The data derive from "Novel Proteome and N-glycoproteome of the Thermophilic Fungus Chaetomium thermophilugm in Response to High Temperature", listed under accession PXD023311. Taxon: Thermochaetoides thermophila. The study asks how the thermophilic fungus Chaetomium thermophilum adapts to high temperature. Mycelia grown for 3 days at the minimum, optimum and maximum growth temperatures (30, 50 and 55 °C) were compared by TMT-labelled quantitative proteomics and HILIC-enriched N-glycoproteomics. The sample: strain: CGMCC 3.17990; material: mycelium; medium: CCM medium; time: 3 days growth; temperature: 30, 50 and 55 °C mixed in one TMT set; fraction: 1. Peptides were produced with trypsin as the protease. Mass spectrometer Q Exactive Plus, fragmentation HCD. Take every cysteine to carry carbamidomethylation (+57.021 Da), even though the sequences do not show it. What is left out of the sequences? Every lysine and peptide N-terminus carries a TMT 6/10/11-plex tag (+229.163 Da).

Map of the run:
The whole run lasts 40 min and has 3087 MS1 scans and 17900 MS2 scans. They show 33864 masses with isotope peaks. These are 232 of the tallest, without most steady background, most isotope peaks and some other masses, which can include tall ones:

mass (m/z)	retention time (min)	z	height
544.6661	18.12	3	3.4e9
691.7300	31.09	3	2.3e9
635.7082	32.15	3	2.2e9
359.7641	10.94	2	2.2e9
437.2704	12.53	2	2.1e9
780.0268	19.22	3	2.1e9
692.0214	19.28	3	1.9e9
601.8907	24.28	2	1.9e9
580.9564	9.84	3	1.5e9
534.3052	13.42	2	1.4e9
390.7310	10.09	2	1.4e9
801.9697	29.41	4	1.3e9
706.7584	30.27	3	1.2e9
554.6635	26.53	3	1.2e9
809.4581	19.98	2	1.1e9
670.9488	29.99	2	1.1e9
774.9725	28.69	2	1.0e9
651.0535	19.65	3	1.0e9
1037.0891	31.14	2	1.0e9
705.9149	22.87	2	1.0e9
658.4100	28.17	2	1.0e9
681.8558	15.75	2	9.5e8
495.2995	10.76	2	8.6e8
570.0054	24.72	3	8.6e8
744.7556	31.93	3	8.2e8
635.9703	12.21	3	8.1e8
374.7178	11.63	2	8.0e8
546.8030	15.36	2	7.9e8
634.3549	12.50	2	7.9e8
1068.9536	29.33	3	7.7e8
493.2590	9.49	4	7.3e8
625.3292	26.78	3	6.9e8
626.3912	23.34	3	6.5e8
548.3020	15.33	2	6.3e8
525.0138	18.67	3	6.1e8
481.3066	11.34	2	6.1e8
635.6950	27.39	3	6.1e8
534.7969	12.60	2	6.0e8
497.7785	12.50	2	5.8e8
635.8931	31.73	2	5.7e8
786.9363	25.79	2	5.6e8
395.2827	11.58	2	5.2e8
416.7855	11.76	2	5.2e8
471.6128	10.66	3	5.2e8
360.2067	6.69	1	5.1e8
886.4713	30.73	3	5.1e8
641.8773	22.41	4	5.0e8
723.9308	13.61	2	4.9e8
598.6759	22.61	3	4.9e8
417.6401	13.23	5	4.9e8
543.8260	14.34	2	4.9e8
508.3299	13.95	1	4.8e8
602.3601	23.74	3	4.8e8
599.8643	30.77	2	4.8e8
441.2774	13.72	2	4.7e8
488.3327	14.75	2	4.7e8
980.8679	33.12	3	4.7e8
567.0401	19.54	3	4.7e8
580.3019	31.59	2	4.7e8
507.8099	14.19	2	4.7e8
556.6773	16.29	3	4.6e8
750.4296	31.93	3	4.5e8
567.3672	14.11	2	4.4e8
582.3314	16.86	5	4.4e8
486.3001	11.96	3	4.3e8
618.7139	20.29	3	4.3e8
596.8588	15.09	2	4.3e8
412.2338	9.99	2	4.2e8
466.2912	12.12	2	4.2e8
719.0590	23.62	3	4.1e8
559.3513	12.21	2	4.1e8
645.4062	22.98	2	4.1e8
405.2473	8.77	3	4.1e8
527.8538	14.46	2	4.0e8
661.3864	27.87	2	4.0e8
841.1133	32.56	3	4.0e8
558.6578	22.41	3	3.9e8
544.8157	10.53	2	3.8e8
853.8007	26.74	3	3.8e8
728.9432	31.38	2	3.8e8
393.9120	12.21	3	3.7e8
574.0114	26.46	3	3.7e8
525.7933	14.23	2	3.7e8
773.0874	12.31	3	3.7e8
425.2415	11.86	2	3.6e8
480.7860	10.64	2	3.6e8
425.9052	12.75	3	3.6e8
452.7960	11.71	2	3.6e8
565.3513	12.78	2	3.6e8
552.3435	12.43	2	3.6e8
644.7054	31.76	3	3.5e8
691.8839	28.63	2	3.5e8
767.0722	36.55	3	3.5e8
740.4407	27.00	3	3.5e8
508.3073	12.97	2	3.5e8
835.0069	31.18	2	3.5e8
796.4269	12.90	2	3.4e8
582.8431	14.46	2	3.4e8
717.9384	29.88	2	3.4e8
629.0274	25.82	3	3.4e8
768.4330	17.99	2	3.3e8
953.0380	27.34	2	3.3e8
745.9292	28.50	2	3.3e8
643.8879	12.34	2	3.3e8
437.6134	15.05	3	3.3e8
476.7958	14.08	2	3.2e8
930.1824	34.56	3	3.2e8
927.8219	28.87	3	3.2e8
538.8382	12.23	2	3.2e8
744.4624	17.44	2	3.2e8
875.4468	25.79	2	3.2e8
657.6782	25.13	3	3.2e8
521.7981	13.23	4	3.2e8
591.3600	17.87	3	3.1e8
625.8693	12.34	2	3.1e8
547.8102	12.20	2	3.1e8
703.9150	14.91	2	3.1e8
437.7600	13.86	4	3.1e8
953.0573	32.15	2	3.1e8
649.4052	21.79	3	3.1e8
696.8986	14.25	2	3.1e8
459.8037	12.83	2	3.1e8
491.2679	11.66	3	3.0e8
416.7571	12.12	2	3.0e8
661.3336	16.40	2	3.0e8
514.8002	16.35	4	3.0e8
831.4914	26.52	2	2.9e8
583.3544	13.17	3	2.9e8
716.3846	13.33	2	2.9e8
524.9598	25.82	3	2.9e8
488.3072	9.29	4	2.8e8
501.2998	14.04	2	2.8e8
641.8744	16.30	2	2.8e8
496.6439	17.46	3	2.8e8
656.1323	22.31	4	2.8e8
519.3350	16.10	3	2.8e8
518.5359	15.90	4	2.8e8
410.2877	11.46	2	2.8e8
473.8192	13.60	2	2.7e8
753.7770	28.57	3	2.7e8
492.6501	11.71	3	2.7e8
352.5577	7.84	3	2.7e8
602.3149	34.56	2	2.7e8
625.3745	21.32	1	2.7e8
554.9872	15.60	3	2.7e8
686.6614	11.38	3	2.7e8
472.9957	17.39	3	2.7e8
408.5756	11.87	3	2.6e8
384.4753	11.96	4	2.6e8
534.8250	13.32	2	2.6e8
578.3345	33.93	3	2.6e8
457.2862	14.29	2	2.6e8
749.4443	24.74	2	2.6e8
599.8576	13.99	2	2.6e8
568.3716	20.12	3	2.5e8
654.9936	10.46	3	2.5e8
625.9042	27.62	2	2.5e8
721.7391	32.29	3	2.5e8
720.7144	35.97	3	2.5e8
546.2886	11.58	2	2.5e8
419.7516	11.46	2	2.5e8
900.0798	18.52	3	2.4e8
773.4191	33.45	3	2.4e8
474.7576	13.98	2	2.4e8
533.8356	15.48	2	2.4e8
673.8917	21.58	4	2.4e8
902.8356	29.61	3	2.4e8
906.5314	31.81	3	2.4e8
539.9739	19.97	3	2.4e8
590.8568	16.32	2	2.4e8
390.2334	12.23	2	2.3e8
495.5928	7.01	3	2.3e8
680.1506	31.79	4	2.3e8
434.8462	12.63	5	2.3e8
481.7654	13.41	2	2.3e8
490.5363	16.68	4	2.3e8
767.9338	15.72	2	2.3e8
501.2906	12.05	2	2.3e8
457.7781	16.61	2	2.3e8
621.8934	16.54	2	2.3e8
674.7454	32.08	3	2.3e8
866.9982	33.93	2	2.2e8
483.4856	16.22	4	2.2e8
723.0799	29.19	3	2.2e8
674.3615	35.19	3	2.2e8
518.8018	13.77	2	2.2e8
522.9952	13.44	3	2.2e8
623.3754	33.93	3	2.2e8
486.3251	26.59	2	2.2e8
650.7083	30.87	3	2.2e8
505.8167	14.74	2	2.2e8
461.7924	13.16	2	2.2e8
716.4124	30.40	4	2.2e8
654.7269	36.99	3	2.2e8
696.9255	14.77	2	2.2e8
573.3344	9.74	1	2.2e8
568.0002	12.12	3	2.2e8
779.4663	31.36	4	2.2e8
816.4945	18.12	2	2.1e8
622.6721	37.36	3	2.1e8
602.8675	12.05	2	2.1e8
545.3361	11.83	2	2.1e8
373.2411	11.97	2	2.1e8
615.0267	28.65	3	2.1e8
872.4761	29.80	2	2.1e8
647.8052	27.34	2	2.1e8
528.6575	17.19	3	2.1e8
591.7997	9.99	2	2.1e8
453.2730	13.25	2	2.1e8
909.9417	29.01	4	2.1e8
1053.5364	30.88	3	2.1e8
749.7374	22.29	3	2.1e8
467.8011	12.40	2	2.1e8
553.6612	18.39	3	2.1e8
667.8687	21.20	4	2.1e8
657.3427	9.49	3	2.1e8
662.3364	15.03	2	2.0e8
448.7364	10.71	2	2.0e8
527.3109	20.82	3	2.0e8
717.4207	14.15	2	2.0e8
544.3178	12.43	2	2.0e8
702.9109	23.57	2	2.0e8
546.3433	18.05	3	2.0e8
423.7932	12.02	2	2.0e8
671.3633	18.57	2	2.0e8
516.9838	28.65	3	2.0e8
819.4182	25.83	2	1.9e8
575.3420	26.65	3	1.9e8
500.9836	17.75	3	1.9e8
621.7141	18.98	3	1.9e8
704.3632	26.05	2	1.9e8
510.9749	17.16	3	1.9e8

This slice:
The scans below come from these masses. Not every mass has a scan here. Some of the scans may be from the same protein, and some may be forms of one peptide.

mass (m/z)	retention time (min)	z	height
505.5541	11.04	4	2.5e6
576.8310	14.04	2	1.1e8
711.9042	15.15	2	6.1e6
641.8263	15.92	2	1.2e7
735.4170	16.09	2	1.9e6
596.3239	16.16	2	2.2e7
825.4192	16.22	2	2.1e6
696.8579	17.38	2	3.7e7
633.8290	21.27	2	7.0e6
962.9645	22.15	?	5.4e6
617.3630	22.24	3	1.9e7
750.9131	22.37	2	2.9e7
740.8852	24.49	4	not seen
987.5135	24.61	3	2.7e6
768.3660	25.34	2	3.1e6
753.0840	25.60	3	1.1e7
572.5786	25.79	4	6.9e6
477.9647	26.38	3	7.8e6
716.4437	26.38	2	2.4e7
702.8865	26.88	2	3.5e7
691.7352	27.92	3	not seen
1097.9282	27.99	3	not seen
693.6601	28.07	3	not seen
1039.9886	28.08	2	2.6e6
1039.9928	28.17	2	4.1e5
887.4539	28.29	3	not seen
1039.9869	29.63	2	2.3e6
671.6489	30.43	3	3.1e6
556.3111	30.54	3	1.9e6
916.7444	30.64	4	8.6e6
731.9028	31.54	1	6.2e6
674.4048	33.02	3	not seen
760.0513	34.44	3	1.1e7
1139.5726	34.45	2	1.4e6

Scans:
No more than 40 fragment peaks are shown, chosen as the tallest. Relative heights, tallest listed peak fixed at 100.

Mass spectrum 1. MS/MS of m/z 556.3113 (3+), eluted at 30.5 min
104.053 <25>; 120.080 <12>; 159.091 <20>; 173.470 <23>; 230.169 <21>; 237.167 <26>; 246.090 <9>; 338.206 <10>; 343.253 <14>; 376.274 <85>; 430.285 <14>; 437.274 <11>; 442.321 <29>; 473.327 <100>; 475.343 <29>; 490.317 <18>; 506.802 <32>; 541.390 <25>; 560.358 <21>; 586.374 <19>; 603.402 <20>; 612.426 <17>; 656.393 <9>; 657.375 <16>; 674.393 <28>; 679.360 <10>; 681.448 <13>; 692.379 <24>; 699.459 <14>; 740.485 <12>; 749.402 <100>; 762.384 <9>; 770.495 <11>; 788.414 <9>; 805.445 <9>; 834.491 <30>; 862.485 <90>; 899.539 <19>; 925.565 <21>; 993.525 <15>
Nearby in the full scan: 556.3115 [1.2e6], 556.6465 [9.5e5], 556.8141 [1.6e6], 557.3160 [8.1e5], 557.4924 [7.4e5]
Possible peptides:
1. SLFN(deam)GLMNSPK | 0.95
Peak labels:
104.053 immonium M
120.080 immonium F
230.169 tag ion
237.167 y_2^2+
246.090 int. MN
376.274 y_1
430.285 b_2
473.327 y_2
560.358 y_3
656.393 y_4-18
657.375 y_4-17
692.379 b_4
749.402 b_5
788.414 y_5-17
805.445 y_5
834.491 a_6
862.485 b_6
993.525 b_7

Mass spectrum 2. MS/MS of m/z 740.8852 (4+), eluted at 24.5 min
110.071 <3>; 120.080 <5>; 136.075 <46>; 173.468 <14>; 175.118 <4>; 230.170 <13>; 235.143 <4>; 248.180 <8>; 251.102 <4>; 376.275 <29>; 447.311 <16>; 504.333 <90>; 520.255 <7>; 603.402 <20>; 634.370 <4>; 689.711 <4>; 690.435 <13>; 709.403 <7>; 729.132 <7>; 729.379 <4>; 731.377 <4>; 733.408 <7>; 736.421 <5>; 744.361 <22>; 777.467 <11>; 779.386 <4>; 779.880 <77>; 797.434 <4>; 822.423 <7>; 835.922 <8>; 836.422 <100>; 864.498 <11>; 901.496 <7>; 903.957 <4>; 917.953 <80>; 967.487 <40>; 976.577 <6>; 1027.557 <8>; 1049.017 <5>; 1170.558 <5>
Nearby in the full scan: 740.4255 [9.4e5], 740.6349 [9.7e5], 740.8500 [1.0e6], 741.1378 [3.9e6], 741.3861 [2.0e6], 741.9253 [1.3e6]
Possible peptides:
1. STTPDRDPATSEAIYVYSSSVGAK | 0.99
Peak labels:
136.075 immonium Y
230.170 tag ion
251.102 int. YS
376.275 y_1
447.311 y_2
504.333 y_3
603.402 y_4
690.435 y_5
731.377 b_5
744.361 b_12^2+
777.467 y_6
779.880 b_13^2+
836.422 b_14^2+
864.498 y_7
917.953 b_15^2+
967.487 b_16^2+
1027.557 y_8
1049.017 b_17^2+
1170.558 b_20-18^2+

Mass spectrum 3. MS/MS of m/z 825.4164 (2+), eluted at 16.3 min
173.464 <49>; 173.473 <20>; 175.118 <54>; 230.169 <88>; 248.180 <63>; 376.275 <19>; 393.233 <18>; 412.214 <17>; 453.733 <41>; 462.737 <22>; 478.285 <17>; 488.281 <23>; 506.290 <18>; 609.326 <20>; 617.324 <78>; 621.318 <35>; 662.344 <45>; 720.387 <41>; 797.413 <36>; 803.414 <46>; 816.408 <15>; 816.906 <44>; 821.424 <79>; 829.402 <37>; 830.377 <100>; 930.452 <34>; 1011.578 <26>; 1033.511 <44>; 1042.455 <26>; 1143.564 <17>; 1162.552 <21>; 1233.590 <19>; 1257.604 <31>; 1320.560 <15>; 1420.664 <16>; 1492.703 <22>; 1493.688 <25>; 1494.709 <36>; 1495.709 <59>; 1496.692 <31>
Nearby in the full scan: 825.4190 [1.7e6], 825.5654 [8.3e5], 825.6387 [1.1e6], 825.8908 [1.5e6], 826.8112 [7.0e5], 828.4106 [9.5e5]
Possible peptides:
1. YNNVTPDEAIER | 0.99
Peak labels:
175.118 y_1
230.169 tag ion
393.233 b_1
488.281 y_4
617.324 y_5
621.318 b_3
720.387 b_4
816.408 precursor-18^2+
816.906 precursor-17^2+
829.402 y_7
930.452 y_8
1033.511 b_7
1143.564 y_10
1162.552 b_8
1233.590 b_9
1257.604 y_11
Likely co-fragmented peptide: TFMPDHPEYER (2+), giving b_2 478.285, b_3 609.326, y_6 830.377, y_8 1042.455, y_10 1320.560

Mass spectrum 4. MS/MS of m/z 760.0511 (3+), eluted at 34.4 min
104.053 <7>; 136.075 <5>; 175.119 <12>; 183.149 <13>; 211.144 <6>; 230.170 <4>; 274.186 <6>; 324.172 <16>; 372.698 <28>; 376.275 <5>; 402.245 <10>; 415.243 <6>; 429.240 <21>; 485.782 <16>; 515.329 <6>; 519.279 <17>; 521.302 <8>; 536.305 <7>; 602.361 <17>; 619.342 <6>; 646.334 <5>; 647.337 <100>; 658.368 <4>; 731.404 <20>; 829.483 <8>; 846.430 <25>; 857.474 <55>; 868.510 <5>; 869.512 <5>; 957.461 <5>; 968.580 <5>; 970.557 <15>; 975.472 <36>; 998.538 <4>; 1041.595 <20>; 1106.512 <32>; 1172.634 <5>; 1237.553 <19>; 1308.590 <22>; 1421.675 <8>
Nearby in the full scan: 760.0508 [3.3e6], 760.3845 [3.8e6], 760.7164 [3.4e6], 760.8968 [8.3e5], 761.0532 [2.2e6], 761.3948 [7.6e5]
Possible peptides:
1. TGMQPLIAMMEDESIQVR | 0.99
Peak labels:
104.053 immonium M
175.119 y_1
183.149 int. PL-28
211.144 int. PL
230.170 tag ion
274.186 y_2
402.245 y_3
515.329 y_4
519.279 b_3
602.361 y_5
619.342 a_4
647.337 b_4
731.404 y_6
829.483 a_6
846.430 y_7
857.474 b_6
957.461 y_8-18
970.557 b_7
975.472 y_8
1041.595 b_8
1106.512 y_9
1172.634 b_9
1237.553 y_10
1308.590 y_11
1421.675 y_12

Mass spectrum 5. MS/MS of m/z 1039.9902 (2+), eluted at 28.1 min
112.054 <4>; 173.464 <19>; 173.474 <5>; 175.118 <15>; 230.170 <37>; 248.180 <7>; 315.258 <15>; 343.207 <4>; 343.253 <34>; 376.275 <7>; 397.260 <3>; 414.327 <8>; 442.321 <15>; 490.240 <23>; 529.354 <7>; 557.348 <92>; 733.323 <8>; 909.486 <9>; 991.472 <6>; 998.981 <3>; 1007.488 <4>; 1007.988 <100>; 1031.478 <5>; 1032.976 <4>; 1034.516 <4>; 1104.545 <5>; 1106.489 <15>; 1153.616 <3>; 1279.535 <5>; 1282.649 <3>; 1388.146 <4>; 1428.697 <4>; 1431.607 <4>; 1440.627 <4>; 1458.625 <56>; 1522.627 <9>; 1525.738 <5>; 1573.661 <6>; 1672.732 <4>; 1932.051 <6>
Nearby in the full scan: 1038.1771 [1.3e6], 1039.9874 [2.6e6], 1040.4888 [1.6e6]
Possible peptides:
1. IVDPM(ox)GDMLEQDWER | 0.98
Peak labels:
175.118 y_1
230.170 tag ion
315.258 a_1
343.253 b_1
414.327 a_2
442.321 b_2
490.240 y_3
529.354 a_3
557.348 b_3
733.323 y_5
909.486 b_7-64
1007.988 precursor-64^2+
1031.478 precursor-17^2+
1106.489 y_8
1153.616 b_9-64
1282.649 b_10-64
1458.625 y_12-64
1522.627 y_12
1525.738 b_12-64
1573.661 y_13-64
1672.732 y_14-64

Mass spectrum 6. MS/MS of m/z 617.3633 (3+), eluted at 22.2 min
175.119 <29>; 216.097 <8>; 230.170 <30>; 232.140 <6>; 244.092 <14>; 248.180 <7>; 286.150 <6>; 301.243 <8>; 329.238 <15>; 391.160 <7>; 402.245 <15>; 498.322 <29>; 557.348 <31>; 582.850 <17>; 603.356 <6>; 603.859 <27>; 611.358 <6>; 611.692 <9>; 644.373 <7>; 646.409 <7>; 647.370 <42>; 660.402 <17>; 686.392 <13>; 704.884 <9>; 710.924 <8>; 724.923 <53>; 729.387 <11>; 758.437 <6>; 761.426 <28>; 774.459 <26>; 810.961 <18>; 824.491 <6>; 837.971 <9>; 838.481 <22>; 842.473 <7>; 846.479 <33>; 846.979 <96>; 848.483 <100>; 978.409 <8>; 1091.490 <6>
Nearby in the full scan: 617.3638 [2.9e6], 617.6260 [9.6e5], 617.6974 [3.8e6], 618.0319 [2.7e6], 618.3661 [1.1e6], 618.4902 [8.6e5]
Possible peptides:
1. VLDEYKLEVQR | 0.99
Peak labels:
175.119 y_1
230.170 tag ion
286.150 y_2-17
301.243 a_1
329.238 b_1
402.245 y_3
557.348 b_3
582.850 y_7^2+
603.859 b_6^2+
611.358 precursor-18^3+
611.692 precursor-17^3+
644.373 y_5
647.370 y_8^2+
660.402 b_7^2+
686.392 b_4
704.884 y_9^2+
724.923 b_8^2+
761.426 y_10^2+
774.459 b_9^2+
838.481 b_10^2+

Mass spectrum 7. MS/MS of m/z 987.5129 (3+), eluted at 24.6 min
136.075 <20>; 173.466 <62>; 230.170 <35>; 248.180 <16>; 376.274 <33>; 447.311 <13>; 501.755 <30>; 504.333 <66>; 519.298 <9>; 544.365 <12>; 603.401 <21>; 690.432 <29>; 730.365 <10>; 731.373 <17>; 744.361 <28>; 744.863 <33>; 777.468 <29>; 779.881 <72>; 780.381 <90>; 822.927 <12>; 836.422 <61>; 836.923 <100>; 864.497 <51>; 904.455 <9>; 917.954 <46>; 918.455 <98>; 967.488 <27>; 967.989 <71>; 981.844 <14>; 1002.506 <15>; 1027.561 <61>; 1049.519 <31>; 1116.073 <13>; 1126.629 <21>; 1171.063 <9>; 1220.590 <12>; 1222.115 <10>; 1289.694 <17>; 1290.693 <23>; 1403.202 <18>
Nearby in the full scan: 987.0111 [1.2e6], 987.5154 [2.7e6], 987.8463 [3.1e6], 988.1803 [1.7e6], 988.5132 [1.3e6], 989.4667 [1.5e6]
Same neutral mass as scan 2, in a different charge state and at about the same time. Shared peaks include scan 2's y_1, y_2, y_3, y_4, y_5, y_6, y_7 and y_8.
Possible peptides:
1. STTPDRDPATSEAIYVYSSSVGAK | 0.99
Peak labels:
136.075 immonium Y
230.170 tag ion
376.274 y_1
447.311 y_2
501.755 b_7^2+
504.333 y_3
519.298 b_3
603.401 y_4
690.432 y_5
731.373 b_5
744.361 b_12^2+
744.863 b_12^2+ iso1
777.468 y_6
779.881 b_13^2+
780.381 b_13^2+ iso1
836.422 b_14^2+
836.923 b_14^2+ iso1
864.497 y_7
917.954 b_15^2+
918.455 b_15^2+ iso1
967.488 b_16^2+
981.844 precursor-17^3+
1002.506 b_7
1027.561 y_8
1126.629 y_9
1171.063 b_20-17^2+
1220.590 b_21-17^2+
1289.694 y_10
1290.693 y_10 iso1

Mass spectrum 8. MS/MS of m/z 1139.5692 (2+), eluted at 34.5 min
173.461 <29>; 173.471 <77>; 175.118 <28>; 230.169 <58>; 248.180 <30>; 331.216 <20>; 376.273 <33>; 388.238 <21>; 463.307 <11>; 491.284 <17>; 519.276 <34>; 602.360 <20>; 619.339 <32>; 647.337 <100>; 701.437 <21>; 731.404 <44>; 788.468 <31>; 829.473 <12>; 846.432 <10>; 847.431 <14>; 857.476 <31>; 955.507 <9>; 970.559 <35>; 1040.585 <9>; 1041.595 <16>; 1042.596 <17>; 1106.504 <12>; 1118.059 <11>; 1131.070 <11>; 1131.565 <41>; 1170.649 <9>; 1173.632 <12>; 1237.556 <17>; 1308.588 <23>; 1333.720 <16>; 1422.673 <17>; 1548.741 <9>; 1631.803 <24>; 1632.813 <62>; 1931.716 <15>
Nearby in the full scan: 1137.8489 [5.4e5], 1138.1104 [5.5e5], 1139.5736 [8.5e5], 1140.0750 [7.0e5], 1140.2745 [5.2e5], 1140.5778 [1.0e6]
The same neutral mass as scan 4, in a different charge state and at about the same time. The peaks in common include scan 4's b_8, y_1, y_5, y_6, y_7, y_9, y_10 and y_11.
Possible peptides:
1. TGMQPLIAMMEDESIQVR | 0.99
Peak labels:
175.118 y_1
230.169 tag ion
331.216 b_1
388.238 b_2
491.284 a_3
519.276 b_3
602.360 y_5
619.339 a_4
647.337 b_4
731.404 y_6
829.473 a_6
846.432 y_7
857.476 b_6
970.559 b_7
1041.595 b_8
1042.596 b_8 iso1
1106.504 y_9
1131.070 precursor-17^2+
1237.556 y_10
1308.588 y_11
1631.803 y_14

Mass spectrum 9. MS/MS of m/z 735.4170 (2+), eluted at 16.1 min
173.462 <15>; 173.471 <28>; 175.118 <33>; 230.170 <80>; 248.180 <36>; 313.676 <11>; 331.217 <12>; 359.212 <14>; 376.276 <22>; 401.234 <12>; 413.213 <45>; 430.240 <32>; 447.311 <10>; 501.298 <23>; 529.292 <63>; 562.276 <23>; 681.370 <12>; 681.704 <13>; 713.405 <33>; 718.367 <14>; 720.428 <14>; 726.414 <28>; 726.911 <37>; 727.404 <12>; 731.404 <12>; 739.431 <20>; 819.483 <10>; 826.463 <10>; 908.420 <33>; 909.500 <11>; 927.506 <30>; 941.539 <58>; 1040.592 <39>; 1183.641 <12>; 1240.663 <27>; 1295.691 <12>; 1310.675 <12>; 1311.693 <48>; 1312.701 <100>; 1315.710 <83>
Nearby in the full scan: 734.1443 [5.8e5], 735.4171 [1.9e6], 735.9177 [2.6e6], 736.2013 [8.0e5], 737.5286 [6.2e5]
Possible peptides:
1. GGGQPLSTLPGTR | 0.99
Peak labels:
175.118 y_1
230.170 tag ion
401.234 b_3
413.213 y_4-17
430.240 y_4
501.298 a_4
529.292 b_4
726.414 precursor-18^2+
726.911 precursor-18^2+ iso1
731.404 y_7
739.431 b_6
826.463 b_7
909.500 b_8-18
927.506 b_8
941.539 y_9
1040.592 b_9
1183.641 y_12

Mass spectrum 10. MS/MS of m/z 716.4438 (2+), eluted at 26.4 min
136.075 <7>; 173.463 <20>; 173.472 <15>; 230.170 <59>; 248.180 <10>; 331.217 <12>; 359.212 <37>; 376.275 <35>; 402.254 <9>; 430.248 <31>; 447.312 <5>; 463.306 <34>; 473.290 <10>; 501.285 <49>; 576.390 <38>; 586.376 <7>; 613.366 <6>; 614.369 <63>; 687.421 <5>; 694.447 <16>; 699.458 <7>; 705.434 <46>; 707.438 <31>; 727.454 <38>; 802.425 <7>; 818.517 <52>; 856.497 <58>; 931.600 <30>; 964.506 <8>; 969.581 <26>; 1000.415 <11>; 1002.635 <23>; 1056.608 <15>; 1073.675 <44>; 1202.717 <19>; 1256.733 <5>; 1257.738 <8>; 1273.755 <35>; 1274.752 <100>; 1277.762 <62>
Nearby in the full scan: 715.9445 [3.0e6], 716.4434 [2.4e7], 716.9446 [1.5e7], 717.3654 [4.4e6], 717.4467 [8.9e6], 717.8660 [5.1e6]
Possible peptides:
1. EAALLELSK | 0.99
Peak labels:
230.170 tag ion
331.217 a_1
359.212 b_1
376.275 y_1
402.254 a_2
430.248 b_2
463.306 y_2
473.290 a_3
501.285 b_3
576.390 y_3
586.376 a_4
614.369 b_4
687.421 y_4-18
699.458 a_5
705.434 y_4
707.438 precursor-18^2+
727.454 b_5
818.517 y_5
856.497 b_6
931.600 y_6
969.581 b_7
1002.635 y_7
1056.608 b_8
1073.675 y_8

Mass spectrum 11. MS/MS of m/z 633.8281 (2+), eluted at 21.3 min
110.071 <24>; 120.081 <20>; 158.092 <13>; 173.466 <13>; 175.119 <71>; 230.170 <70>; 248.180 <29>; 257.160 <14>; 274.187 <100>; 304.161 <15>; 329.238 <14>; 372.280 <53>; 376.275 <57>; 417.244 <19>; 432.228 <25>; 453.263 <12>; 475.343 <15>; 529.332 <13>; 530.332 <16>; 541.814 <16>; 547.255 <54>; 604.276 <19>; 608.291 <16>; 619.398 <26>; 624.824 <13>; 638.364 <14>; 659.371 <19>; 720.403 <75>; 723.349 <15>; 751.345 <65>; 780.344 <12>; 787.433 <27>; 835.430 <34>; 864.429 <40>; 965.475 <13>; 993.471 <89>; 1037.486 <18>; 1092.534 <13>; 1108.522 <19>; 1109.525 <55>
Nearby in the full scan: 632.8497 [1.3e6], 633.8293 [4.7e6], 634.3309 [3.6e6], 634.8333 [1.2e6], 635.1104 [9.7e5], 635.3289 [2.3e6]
Possible peptides:
1. SDN(deam)GFLEVR | 0.99
Peak labels:
120.081 immonium F
158.092 y_1-17
175.119 y_1
230.170 tag ion
257.160 y_2-17
274.187 y_2
432.228 b_2
547.255 b_3
604.276 b_4
624.824 precursor-18^2+
720.403 y_6
723.349 a_5
751.345 b_5
835.430 y_7
864.429 b_6
965.475 a_7
993.471 b_7
1092.534 b_8

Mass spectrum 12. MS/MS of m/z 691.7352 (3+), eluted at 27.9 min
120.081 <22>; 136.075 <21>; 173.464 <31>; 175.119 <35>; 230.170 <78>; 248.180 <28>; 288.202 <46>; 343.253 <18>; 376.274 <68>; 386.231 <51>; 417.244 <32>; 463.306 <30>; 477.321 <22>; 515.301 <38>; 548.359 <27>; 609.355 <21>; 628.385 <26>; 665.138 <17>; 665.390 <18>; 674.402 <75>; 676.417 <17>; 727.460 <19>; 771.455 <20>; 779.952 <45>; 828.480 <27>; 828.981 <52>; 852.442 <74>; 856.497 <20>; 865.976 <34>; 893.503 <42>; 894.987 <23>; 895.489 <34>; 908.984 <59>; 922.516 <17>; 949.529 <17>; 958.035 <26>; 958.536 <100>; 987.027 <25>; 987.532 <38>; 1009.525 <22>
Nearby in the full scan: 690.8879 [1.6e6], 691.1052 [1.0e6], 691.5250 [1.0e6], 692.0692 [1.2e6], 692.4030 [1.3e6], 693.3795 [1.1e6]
Possible peptides:
1. IGDLVESAGLKDELR | 0.99
Peak labels:
175.119 y_1
230.170 tag ion
288.202 y_2
343.253 b_1
417.244 y_3
515.301 b_3
609.355 y_9^2+
628.385 b_4
727.460 b_5
779.952 y_12^2+
828.981 b_12^2+
856.497 b_6
865.976 y_14^2+
893.503 b_13^2+

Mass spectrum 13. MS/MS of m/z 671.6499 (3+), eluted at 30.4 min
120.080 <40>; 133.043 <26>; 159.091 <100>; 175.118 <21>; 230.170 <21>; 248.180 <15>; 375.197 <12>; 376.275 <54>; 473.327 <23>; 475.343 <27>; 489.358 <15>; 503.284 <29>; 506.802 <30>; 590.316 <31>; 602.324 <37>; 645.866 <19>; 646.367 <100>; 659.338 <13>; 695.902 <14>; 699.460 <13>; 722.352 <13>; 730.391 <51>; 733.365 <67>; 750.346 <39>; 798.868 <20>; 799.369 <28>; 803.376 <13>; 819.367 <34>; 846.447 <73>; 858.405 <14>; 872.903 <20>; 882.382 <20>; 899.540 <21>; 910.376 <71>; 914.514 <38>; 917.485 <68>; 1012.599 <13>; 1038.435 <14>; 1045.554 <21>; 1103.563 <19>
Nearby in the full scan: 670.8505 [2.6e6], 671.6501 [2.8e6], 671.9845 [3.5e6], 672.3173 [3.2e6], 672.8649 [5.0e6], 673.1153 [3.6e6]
Possible peptides:
1. MAASCCWALMNIAER | 0.99
Peak labels:
133.043 immonium C(cam)
159.091 immonium W
175.118 y_1
230.170 tag ion
375.197 y_3
503.284 b_3
590.316 b_4
602.324 y_5
722.352 a_5
733.365 y_6
750.346 b_5
846.447 y_7
882.382 a_6
910.376 b_6
917.485 y_8
1103.563 y_9

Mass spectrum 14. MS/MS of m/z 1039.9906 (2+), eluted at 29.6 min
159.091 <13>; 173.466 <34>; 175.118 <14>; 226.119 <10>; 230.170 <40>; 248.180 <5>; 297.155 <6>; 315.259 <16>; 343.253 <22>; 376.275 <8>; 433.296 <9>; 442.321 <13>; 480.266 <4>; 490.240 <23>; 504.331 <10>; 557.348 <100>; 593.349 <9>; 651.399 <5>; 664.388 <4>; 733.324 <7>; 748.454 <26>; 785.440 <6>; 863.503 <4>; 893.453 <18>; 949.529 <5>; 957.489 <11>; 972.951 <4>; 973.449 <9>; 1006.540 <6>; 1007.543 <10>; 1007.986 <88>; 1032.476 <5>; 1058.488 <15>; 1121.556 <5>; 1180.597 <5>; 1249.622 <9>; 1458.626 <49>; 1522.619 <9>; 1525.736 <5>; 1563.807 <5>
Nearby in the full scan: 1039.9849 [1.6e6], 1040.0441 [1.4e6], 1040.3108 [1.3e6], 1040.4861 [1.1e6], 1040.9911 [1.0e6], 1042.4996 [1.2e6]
Same precursor as scan 5, but 2 min later. A modification may sit on another residue here, which would move the fragments between the two sites. The peaks in common include scan 5's b_1, b_2, b_3, y_1, y_3, y_5 and y_12.
Possible peptides:
1. IVDPMGDM(ox)LEQDWER | 0.99
Peak labels:
159.091 immonium W
175.118 y_1
230.170 tag ion
315.259 a_1
343.253 b_1
442.321 b_2
490.240 y_3
557.348 b_3
733.324 y_5
785.440 b_5
957.489 b_7
1007.986 precursor-64^2+
1058.488 y_8-64
1458.626 y_12-64
1522.619 y_12
1525.736 b_12-64

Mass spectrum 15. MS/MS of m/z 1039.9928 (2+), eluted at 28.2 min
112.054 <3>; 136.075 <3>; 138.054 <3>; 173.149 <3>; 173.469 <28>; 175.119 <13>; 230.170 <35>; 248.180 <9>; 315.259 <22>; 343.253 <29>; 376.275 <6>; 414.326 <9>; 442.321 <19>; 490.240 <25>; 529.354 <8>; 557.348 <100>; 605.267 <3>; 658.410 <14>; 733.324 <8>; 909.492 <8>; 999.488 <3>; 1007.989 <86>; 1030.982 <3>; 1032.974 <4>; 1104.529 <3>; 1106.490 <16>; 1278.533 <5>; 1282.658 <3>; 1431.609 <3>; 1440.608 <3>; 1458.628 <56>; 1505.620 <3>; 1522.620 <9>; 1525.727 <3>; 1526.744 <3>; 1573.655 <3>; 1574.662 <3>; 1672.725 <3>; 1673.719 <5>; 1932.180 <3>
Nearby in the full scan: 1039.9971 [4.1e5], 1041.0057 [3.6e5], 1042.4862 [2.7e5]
Same precursor as scan 14. A modification may sit on another residue here, which would move the fragments between the two sites. The peaks in common include scan 14's b_1, b_2, b_3, y_1, y_3, y_5 and y_12.
Possible peptides:
1. IVDPM(ox)GDMLEQDWER | 0.99
Peak labels:
175.119 y_1
230.170 tag ion
315.259 a_1
343.253 b_1
414.326 a_2
442.321 b_2
490.240 y_3
529.354 a_3
557.348 b_3
605.267 y_4
733.324 y_5
1007.989 precursor-64^2+
1030.982 precursor-18^2+
1104.529 b_8
1106.490 y_8
1278.533 y_10
1282.658 b_10-64
1458.628 y_12-64
1522.620 y_12
1525.727 b_12-64
1573.655 y_13-64
1574.662 y_13-64 iso1
1672.725 y_14-64
1673.719 y_14-64 iso1

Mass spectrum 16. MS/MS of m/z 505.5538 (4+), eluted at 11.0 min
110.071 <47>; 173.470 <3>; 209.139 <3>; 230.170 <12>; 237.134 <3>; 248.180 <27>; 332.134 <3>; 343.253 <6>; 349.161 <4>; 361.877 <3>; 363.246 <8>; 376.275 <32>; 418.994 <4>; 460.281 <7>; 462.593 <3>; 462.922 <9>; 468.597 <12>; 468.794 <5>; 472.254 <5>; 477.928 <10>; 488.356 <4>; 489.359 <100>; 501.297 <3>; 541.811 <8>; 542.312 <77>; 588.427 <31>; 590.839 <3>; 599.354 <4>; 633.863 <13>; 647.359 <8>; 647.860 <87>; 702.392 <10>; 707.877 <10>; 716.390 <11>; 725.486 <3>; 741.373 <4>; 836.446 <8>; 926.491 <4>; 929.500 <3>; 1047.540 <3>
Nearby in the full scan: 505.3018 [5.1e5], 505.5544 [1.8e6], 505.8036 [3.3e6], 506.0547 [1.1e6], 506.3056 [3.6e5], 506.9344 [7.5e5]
Possible peptides: unidentified

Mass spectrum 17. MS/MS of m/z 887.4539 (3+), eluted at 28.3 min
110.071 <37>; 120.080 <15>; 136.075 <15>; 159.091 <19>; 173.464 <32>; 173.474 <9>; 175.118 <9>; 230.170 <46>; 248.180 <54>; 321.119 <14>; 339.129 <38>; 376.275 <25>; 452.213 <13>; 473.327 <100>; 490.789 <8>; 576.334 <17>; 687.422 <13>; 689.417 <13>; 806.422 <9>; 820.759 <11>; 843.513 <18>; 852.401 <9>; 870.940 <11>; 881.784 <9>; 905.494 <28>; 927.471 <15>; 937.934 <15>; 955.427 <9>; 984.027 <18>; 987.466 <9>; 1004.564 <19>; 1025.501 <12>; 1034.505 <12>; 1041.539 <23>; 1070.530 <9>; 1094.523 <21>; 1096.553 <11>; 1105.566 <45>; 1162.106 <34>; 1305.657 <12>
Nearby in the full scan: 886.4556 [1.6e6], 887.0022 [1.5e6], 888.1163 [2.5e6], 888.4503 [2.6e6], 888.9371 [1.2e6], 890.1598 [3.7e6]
Possible peptides:
1. GAFAITDVWDSQCHGVVDPK | 0.99
Peak labels:
110.071 immonium H
120.080 immonium F
159.091 immonium W
230.170 tag ion
376.275 y_1
473.327 y_2
490.789 y_7^2+
576.334 b_4
687.422 y_4
689.417 b_5
843.513 y_6
881.784 precursor-17^3+
905.494 b_7
937.934 b_15^2+
987.466 b_16^2+
1004.564 b_8
1034.505 y_16-17^2+
1094.523 b_18^2+
1305.657 b_10

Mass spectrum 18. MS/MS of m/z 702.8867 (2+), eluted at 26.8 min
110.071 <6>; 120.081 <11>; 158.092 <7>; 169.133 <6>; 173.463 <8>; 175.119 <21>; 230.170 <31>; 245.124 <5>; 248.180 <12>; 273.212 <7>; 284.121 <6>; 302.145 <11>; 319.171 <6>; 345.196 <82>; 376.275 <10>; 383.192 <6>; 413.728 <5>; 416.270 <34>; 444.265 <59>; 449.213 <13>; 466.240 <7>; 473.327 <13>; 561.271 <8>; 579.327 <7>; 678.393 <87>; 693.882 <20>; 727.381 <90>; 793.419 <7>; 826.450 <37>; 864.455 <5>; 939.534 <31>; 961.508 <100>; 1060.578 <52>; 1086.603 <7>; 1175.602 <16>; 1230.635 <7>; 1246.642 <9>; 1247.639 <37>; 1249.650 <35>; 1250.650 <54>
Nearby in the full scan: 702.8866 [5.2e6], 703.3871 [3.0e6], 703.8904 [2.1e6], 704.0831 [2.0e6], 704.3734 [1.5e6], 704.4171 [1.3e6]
Possible peptides:
1. DVPADVLFGSR | 0.99
Peak labels:
120.081 immonium F
158.092 y_1-17
175.119 y_1
230.170 tag ion
245.124 y_2-17
284.121 int. PAD
302.145 y_3-17
319.171 y_3
345.196 b_1
383.192 int. VPAD
416.270 a_2
444.265 b_2
449.213 y_4-17
466.240 y_4
579.327 y_5
678.393 y_6
693.882 precursor-18^2+
727.381 b_5
793.419 y_7
826.450 b_6
864.455 y_8
939.534 b_7
961.508 y_9
1060.578 y_10
1086.603 b_8

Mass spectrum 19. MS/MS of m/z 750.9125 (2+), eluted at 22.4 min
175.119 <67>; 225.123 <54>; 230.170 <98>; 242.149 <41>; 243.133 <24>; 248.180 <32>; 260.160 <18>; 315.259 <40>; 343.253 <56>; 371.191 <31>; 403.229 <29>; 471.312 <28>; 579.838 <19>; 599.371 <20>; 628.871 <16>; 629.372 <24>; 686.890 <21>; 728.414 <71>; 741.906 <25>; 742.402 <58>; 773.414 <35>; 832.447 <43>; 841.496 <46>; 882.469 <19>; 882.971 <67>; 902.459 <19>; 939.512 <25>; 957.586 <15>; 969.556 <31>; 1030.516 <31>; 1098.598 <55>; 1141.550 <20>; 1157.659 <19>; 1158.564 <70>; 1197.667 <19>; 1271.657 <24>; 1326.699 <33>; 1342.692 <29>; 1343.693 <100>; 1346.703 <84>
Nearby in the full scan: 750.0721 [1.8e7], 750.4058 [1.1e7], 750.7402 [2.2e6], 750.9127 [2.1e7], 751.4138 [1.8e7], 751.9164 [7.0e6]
Possible peptides:
1. IQQELQEVER | 0.99
Peak labels:
175.119 y_1
225.123 int. EL-18
230.170 tag ion
242.149 int. LQ
243.133 int. EL
315.259 a_1
343.253 b_1
371.191 int. QEL
403.229 y_3
471.312 b_2
599.371 b_3
728.414 b_4
741.906 precursor-18^2+
742.402 precursor-17^2+
773.414 y_6
841.496 b_5
902.459 y_7
969.556 b_6
1030.516 y_8
1098.598 b_7
1141.550 y_9-17
1158.564 y_9
1197.667 b_8
1326.699 b_9

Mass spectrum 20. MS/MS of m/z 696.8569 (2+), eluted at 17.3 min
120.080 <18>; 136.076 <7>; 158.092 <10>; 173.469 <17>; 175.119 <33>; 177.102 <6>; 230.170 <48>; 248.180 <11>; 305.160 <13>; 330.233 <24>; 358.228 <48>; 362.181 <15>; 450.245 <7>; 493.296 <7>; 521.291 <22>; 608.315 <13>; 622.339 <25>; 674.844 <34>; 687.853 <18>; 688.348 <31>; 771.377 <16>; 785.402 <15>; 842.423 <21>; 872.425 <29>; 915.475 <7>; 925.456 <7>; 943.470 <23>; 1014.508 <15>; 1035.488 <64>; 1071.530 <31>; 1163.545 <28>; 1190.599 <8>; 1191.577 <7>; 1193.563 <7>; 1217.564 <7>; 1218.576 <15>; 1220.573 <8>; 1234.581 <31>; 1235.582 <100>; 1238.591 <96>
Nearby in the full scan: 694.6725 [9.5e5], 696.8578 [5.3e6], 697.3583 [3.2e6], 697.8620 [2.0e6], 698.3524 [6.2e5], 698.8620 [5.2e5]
Possible peptides:
1. QYTYGTAGFR | 0.99
Peak labels:
120.080 immonium F
136.076 immonium Y
158.092 y_1-17
175.119 y_1
230.170 tag ion
305.160 y_2-17
330.233 a_1
358.228 b_1
362.181 y_3-17
450.245 y_4
493.296 a_2
521.291 b_2
608.315 y_6
622.339 b_3
687.853 precursor-18^2+
688.348 precursor-17^2+
771.377 y_7
785.402 b_4
842.423 b_5
872.425 y_8
915.475 a_6
925.456 b_6-18
943.470 b_6
1014.508 b_7
1035.488 y_9
1071.530 b_8

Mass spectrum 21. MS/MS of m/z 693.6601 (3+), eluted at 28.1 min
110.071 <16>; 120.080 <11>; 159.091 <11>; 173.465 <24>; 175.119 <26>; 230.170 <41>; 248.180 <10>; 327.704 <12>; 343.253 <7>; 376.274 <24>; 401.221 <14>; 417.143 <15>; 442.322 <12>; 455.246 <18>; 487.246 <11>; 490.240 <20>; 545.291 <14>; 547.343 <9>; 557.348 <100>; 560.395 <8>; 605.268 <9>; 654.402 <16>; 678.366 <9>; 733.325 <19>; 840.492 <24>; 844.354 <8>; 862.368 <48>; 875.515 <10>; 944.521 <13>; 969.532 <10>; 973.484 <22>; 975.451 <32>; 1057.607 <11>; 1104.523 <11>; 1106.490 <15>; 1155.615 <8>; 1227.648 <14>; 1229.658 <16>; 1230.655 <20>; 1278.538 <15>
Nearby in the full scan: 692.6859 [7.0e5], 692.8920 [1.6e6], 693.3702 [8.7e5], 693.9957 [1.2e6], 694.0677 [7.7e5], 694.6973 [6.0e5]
Same neutral mass as scan 5, in a different charge state and at about the same time. The peaks in common include scan 5's b_1, b_2, b_3, y_1, y_3, y_5 and y_8.
Possible peptides:
1. IVDPM(ox)GDMLEQDWER | 0.99
Peak labels:
159.091 immonium W
175.119 y_1
230.170 tag ion
343.253 b_1
417.143 int. DPM(ox)G
442.322 b_2
490.240 y_3
557.348 b_3
605.268 y_4
654.402 b_4
733.325 y_5
844.354 y_6-18
862.368 y_6
973.484 b_7
975.451 y_7
1104.523 b_8
1106.490 y_8
1278.538 y_10

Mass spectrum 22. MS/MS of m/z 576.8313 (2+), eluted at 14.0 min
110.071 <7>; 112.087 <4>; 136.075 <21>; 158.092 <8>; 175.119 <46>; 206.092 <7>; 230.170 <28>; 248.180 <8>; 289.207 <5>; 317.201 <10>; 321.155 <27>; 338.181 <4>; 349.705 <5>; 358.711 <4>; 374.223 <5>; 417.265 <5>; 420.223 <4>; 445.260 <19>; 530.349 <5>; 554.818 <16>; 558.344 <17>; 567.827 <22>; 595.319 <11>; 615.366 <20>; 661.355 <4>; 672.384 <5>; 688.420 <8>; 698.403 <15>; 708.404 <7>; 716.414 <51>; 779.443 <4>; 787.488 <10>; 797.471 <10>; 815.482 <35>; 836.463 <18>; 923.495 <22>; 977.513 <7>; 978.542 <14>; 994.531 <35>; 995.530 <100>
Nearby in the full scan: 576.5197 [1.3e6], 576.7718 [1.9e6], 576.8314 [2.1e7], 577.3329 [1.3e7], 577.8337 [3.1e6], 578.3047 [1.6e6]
Possible peptides:
1. SGAIGTVYR | 0.99
Peak labels:
112.087 immonium R-17
136.075 immonium Y
158.092 y_1-17
175.119 y_1
230.170 tag ion
289.207 a_1
317.201 b_1
321.155 y_2-17
338.181 y_2
374.223 b_2
417.265 a_3
420.223 y_3-17
445.260 b_3
530.349 a_4
558.344 b_4
567.827 precursor-18^2+
595.319 y_5
615.366 b_5
688.420 a_6
698.403 b_6-18
708.404 y_6
716.414 b_6
779.443 y_7
787.488 a_7
797.471 b_7-18
815.482 b_7
836.463 y_8
978.542 b_8

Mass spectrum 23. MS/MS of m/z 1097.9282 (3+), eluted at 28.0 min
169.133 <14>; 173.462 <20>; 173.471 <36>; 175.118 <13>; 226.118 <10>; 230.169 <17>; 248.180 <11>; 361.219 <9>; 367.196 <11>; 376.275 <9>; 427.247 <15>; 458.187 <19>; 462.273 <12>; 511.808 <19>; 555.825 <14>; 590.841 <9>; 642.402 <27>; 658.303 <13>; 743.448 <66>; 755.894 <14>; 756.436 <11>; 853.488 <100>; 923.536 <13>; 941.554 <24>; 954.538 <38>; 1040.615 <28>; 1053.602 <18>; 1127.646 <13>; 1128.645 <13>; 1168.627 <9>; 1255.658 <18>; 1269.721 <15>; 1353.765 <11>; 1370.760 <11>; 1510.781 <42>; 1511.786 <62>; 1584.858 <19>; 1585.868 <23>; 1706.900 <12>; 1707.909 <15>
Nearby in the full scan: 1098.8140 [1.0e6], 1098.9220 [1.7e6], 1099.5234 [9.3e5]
Possible peptides:
1. GLLETPTVSAATVDPVPSASDVTPPQAVVSR isolated at M+1 | 0.99
Peak labels:
175.118 y_1
226.118 int. PQ
230.169 tag ion
361.219 y_3
427.247 y_8^2+
458.187 int. PSASD
642.402 b_4
743.448 b_5
755.894 y_15^2+
756.436 y_7
853.488 y_8
923.536 b_7-18
941.554 b_7
954.538 y_9
1040.615 b_8
1053.602 y_10
1127.646 b_9
1128.645 b_9 iso1
1168.627 y_11
1255.658 y_12
1269.721 b_11
1370.760 b_12
1510.781 y_15
1511.786 y_15 iso1
1584.858 b_14
1585.868 b_14 iso1
1706.900 y_17
1707.909 y_17 iso1

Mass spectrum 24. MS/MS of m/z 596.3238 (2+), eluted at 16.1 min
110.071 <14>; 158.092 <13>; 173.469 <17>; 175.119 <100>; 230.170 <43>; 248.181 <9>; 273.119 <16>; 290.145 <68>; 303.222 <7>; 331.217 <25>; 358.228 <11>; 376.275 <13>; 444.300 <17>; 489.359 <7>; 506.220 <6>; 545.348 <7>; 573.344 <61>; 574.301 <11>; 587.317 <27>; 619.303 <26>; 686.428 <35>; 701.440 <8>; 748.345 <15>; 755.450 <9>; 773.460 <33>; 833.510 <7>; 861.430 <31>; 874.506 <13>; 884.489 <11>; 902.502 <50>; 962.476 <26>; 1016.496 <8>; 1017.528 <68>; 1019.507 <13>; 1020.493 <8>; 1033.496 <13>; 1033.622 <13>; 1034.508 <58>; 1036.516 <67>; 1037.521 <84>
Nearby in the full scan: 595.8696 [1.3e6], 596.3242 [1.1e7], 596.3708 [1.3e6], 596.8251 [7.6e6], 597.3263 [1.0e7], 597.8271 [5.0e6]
Possible peptides:
1. TLELSEDR | 0.99
Peak labels:
158.092 y_1-17
175.119 y_1
230.170 tag ion
273.119 y_2-17
290.145 y_2
303.222 a_1
331.217 b_1
444.300 b_2
506.220 y_4
545.348 a_3
573.344 b_3
587.317 precursor-18^2+
619.303 y_5
686.428 b_4
748.345 y_6
755.450 b_5-18
773.460 b_5
861.430 y_7
874.506 a_6
884.489 b_6-18
902.502 b_6
1017.528 b_7

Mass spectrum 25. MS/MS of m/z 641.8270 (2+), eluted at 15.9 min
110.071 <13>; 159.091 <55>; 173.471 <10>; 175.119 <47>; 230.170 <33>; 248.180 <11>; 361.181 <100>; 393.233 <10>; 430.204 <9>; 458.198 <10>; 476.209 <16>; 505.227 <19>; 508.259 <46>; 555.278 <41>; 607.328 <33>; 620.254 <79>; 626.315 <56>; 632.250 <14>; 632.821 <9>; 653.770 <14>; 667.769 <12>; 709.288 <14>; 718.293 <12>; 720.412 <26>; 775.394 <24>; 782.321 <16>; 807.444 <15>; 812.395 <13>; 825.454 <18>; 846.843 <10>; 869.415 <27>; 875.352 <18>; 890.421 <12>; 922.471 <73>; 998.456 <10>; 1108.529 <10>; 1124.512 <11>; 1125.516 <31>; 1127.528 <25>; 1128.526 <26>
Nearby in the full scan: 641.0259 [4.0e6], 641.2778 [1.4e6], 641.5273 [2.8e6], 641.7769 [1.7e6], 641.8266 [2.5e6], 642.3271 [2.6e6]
Possible peptides:
1. YDVISN(deam)GER | 0.99
Peak labels:
175.119 y_1
230.170 tag ion
361.181 y_3
393.233 b_1
458.198 y_4-18
476.209 y_4
508.259 b_2
607.328 b_3
632.821 precursor-18^2+
720.412 b_4
775.394 y_7
807.444 b_5
890.421 y_8
922.471 b_6
1108.529 b_8

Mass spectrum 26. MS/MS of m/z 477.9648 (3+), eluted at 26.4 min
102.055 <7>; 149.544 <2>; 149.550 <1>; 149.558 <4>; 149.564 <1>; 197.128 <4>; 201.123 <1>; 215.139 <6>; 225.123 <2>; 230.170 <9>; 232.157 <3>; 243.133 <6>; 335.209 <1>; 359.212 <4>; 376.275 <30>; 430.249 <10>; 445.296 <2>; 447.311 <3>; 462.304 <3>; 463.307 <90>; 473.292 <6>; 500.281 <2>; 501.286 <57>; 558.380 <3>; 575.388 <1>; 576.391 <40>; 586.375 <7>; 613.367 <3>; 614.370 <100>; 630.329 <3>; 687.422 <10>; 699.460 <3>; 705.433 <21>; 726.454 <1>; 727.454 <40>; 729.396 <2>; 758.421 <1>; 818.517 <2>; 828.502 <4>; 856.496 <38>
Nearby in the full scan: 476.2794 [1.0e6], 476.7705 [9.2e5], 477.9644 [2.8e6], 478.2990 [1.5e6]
The same neutral mass as scan 10, at another charge and at about the same time. Shared peaks include that scan's b_4, b_5, b_6, y_1, y_2, y_3, y_4 and y_5.
Possible peptides:
1. EAALLELSK | 0.99
Peak labels:
102.055 immonium E
201.123 int. LS
215.139 int. LE-28
225.123 int. LE-18
230.170 tag ion
232.157 y_2^2+
243.133 int. LE
359.212 b_1
376.275 y_1
430.249 b_2
445.296 y_2-18
463.307 y_2
473.292 a_3
501.286 b_3
558.380 y_3-18
576.391 y_3
586.375 a_4
614.370 b_4
687.422 y_4-18
699.460 a_5
705.433 y_4
727.454 b_5
818.517 y_5
828.502 a_6
856.496 b_6

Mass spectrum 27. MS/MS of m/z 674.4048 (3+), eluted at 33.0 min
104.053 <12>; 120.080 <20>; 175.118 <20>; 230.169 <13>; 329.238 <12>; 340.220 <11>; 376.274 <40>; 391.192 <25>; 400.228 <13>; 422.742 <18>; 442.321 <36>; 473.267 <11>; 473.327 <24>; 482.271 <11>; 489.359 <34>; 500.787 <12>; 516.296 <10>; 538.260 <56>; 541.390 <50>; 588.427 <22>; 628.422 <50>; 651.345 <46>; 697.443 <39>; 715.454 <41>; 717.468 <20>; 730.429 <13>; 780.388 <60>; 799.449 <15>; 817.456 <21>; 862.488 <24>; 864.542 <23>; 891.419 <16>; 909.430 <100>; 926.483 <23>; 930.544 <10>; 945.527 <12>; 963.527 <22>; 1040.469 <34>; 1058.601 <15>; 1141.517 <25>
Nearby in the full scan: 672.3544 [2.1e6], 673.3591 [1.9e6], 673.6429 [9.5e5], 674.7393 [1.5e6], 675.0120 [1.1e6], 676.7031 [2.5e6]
Possible peptides:
1. ASQLTSLQVFEVIK | 0.99
Peak labels:
120.080 immonium F
230.169 tag ion
376.274 y_1
489.359 y_2
516.296 b_3
588.427 y_3
717.468 y_4
730.429 b_5
799.449 b_6-18
817.456 b_6
864.542 y_5
930.544 b_7
1058.601 b_8

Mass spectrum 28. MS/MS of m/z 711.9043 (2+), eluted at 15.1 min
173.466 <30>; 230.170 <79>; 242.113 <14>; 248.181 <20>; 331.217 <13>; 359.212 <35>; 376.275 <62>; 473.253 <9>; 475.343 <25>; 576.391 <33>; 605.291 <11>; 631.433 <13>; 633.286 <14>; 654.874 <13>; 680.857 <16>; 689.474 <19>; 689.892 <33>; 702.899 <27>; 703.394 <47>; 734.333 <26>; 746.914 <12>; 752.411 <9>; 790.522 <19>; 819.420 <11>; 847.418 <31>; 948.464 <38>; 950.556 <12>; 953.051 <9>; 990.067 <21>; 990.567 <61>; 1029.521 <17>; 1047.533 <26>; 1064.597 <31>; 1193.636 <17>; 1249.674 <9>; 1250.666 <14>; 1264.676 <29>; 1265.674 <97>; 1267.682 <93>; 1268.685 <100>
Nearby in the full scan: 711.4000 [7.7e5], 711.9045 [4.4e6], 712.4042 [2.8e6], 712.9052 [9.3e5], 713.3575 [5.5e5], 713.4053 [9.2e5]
Possible peptides:
1. ENCTLTVK | 0.99
Peak labels:
230.170 tag ion
331.217 a_1
359.212 b_1
376.275 y_1
473.253 b_2
475.343 y_2
576.391 y_3
605.291 a_3
633.286 b_3
689.474 y_4
702.899 precursor-18^2+
703.394 precursor-17^2+
734.333 b_4
790.522 y_5
819.420 a_5
847.418 b_5
948.464 b_6
950.556 y_6
1029.521 b_7-18
1047.533 b_7
1064.597 y_7

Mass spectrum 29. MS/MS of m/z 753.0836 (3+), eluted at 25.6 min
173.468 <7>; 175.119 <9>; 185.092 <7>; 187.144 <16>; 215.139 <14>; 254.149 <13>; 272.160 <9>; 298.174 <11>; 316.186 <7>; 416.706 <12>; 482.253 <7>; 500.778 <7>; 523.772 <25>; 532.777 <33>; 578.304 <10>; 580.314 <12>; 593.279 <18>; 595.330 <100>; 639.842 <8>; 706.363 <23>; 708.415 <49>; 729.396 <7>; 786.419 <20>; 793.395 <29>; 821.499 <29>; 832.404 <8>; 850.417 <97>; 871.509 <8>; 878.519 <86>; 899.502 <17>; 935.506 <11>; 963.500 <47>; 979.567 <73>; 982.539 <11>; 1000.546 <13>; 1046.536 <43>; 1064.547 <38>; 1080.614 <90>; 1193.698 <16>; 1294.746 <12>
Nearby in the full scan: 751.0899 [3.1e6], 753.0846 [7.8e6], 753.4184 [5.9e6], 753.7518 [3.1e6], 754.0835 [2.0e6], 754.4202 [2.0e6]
Possible peptides:
1. M(ox)TDLSGITITTGILPSHVR | 0.99
Peak labels:
175.119 y_1
185.092 int. PS
187.144 int. IT-28
215.139 int. IT
254.149 int. GIT-18
272.160 int. GIT
298.174 int. LPS
316.186 int. TIT
578.304 y_5-17
593.279 b_3
595.330 y_5
706.363 b_4
708.415 y_6
729.396 b_5-64
786.419 b_6-64
793.395 b_5
821.499 y_7
832.404 b_6-18
850.417 b_6
878.519 y_8
899.502 b_7-64
935.506 a_7
963.500 b_7
979.567 y_9
1000.546 b_8-64
1046.536 b_8-18
1064.547 b_8
1080.614 y_10
1193.698 y_11
1294.746 y_12

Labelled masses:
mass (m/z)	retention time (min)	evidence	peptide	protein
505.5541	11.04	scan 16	unlabelled	-
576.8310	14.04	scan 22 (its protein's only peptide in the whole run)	SGAIGTVYR	D-xylose 1-dehydrogenase (NADP(+), D-xylono-1,5-lactone-forming) (G0S017) (rests on one peptide)
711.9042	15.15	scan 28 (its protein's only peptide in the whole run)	ENCTLTVK	Uncharacterized protein (G0RYX0) (rests on one peptide)
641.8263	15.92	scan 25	YDVISN(deam)GER	POM152
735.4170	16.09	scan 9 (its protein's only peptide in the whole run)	GGGQPLSTLPGTR	PAP-associated domain-containing protein (G0S550) (rests on one peptide)
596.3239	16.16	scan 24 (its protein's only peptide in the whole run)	TLELSEDR	Carbamoyl phosphate synthase arginine-specific large chain, mitochondrial (G0S0B3) (rests on one peptide)
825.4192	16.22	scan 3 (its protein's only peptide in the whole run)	YNNVTPDEAIER	Exonuclease domain-containing protein (G0S071) (rests on one peptide)
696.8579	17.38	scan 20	QYTYGTAGFR	Phosphoacetylglucosamine mutase (G0SDR9)
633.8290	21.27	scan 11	SDN(deam)GFLEVR	POM152
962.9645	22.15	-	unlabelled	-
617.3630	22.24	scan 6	VLDEYKLEVQR	POM152
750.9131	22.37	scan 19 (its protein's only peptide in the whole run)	IQQELQEVER	t-SNARE coiled-coil homology domain-containing protein (G0SAW9) (rests on one peptide)
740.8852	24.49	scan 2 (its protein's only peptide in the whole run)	STTPDRDPATSEAIYVYSSSVGAK	Endonuclease/exonuclease/phosphatase domain-containing protein (G0SEN2) (rests on one peptide)
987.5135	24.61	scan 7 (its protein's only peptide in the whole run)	STTPDRDPATSEAIYVYSSSVGAK	Endonuclease/exonuclease/phosphatase domain-containing protein (G0SEN2) (rests on one peptide)
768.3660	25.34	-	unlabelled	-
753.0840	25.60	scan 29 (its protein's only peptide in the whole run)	M(ox)TDLSGITITTGILPSHVR	Chitin biosynthesis protein (G0S177) (rests on one peptide)
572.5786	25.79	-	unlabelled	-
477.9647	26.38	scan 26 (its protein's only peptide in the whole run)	EAALLELSK	Putative cell differentiation protein (G0SA71) (rests on one peptide)
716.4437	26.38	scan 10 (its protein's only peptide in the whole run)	EAALLELSK	Putative cell differentiation protein (G0SA71) (rests on one peptide)
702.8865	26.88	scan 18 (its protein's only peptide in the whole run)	DVPADVLFGSR	Dolichyl-phosphate-mannose--protein mannosyltransferase (G0S0X1) (rests on one peptide)
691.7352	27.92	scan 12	IGDLVESAGLKDELR	Phosphoacetylglucosamine mutase (G0SDR9)
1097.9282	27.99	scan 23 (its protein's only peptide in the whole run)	GLLETPTVSAATVDPVPSASDVTPPQAVVSR isolated at M+1	Peroxisomal biogenesis factor 3-like protein (G0S4R0) (rests on one peptide)
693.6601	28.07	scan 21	IVDPM(ox)GDMLEQDWER	Phosphoacetylglucosamine mutase (G0SDR9)
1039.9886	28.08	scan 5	IVDPM(ox)GDMLEQDWER	Phosphoacetylglucosamine mutase (G0SDR9)
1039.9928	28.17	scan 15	IVDPM(ox)GDMLEQDWER	Phosphoacetylglucosamine mutase (G0SDR9)
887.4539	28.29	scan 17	GAFAITDVWDSQCHGVVDPK	POM152
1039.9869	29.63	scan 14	IVDPMGDM(ox)LEQDWER	Phosphoacetylglucosamine mutase (G0SDR9)
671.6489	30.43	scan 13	MAASCCWALMNIAER	Importin-95 (G0S143)
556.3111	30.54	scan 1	SLFN(deam)GLMNSPK	Importin-95 (G0S143)
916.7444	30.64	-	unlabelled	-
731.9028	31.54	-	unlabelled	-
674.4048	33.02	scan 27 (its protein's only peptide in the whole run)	ASQLTSLQVFEVIK	Armadillo-like helical domain-containing protein (G0RYX8) (rests on one peptide)
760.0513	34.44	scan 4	TGMQPLIAMMEDESIQVR	Importin-95 (G0S143)
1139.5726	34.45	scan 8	TGMQPLIAMMEDESIQVR	Importin-95 (G0S143)

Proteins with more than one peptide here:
- Scans 1, 4, 8 and 13: 3 peptides of Importin-95 (CTHT_0012280, G0S143, Chaetomium thermophilum). These scans cover residues 413-430 and 460-485 of its 877 residues.
- Scans 5, 12, 14, 15, 20 and 21: 3 peptides of Phosphoacetylglucosamine mutase (CTHT_0052760, G0SDR9, Chaetomium thermophilum). These scans cover residues 25-34, 81-95 and 320-334 of its 618 residues.
- Scans 6, 11, 17 and 25: 4 peptides of Nucleoporin POM152 (POM152, G0SB44, Chaetomium thermophilum). These scans cover residues 291-301, 598-606, 818-826 and 829-848 of its 1270 residues.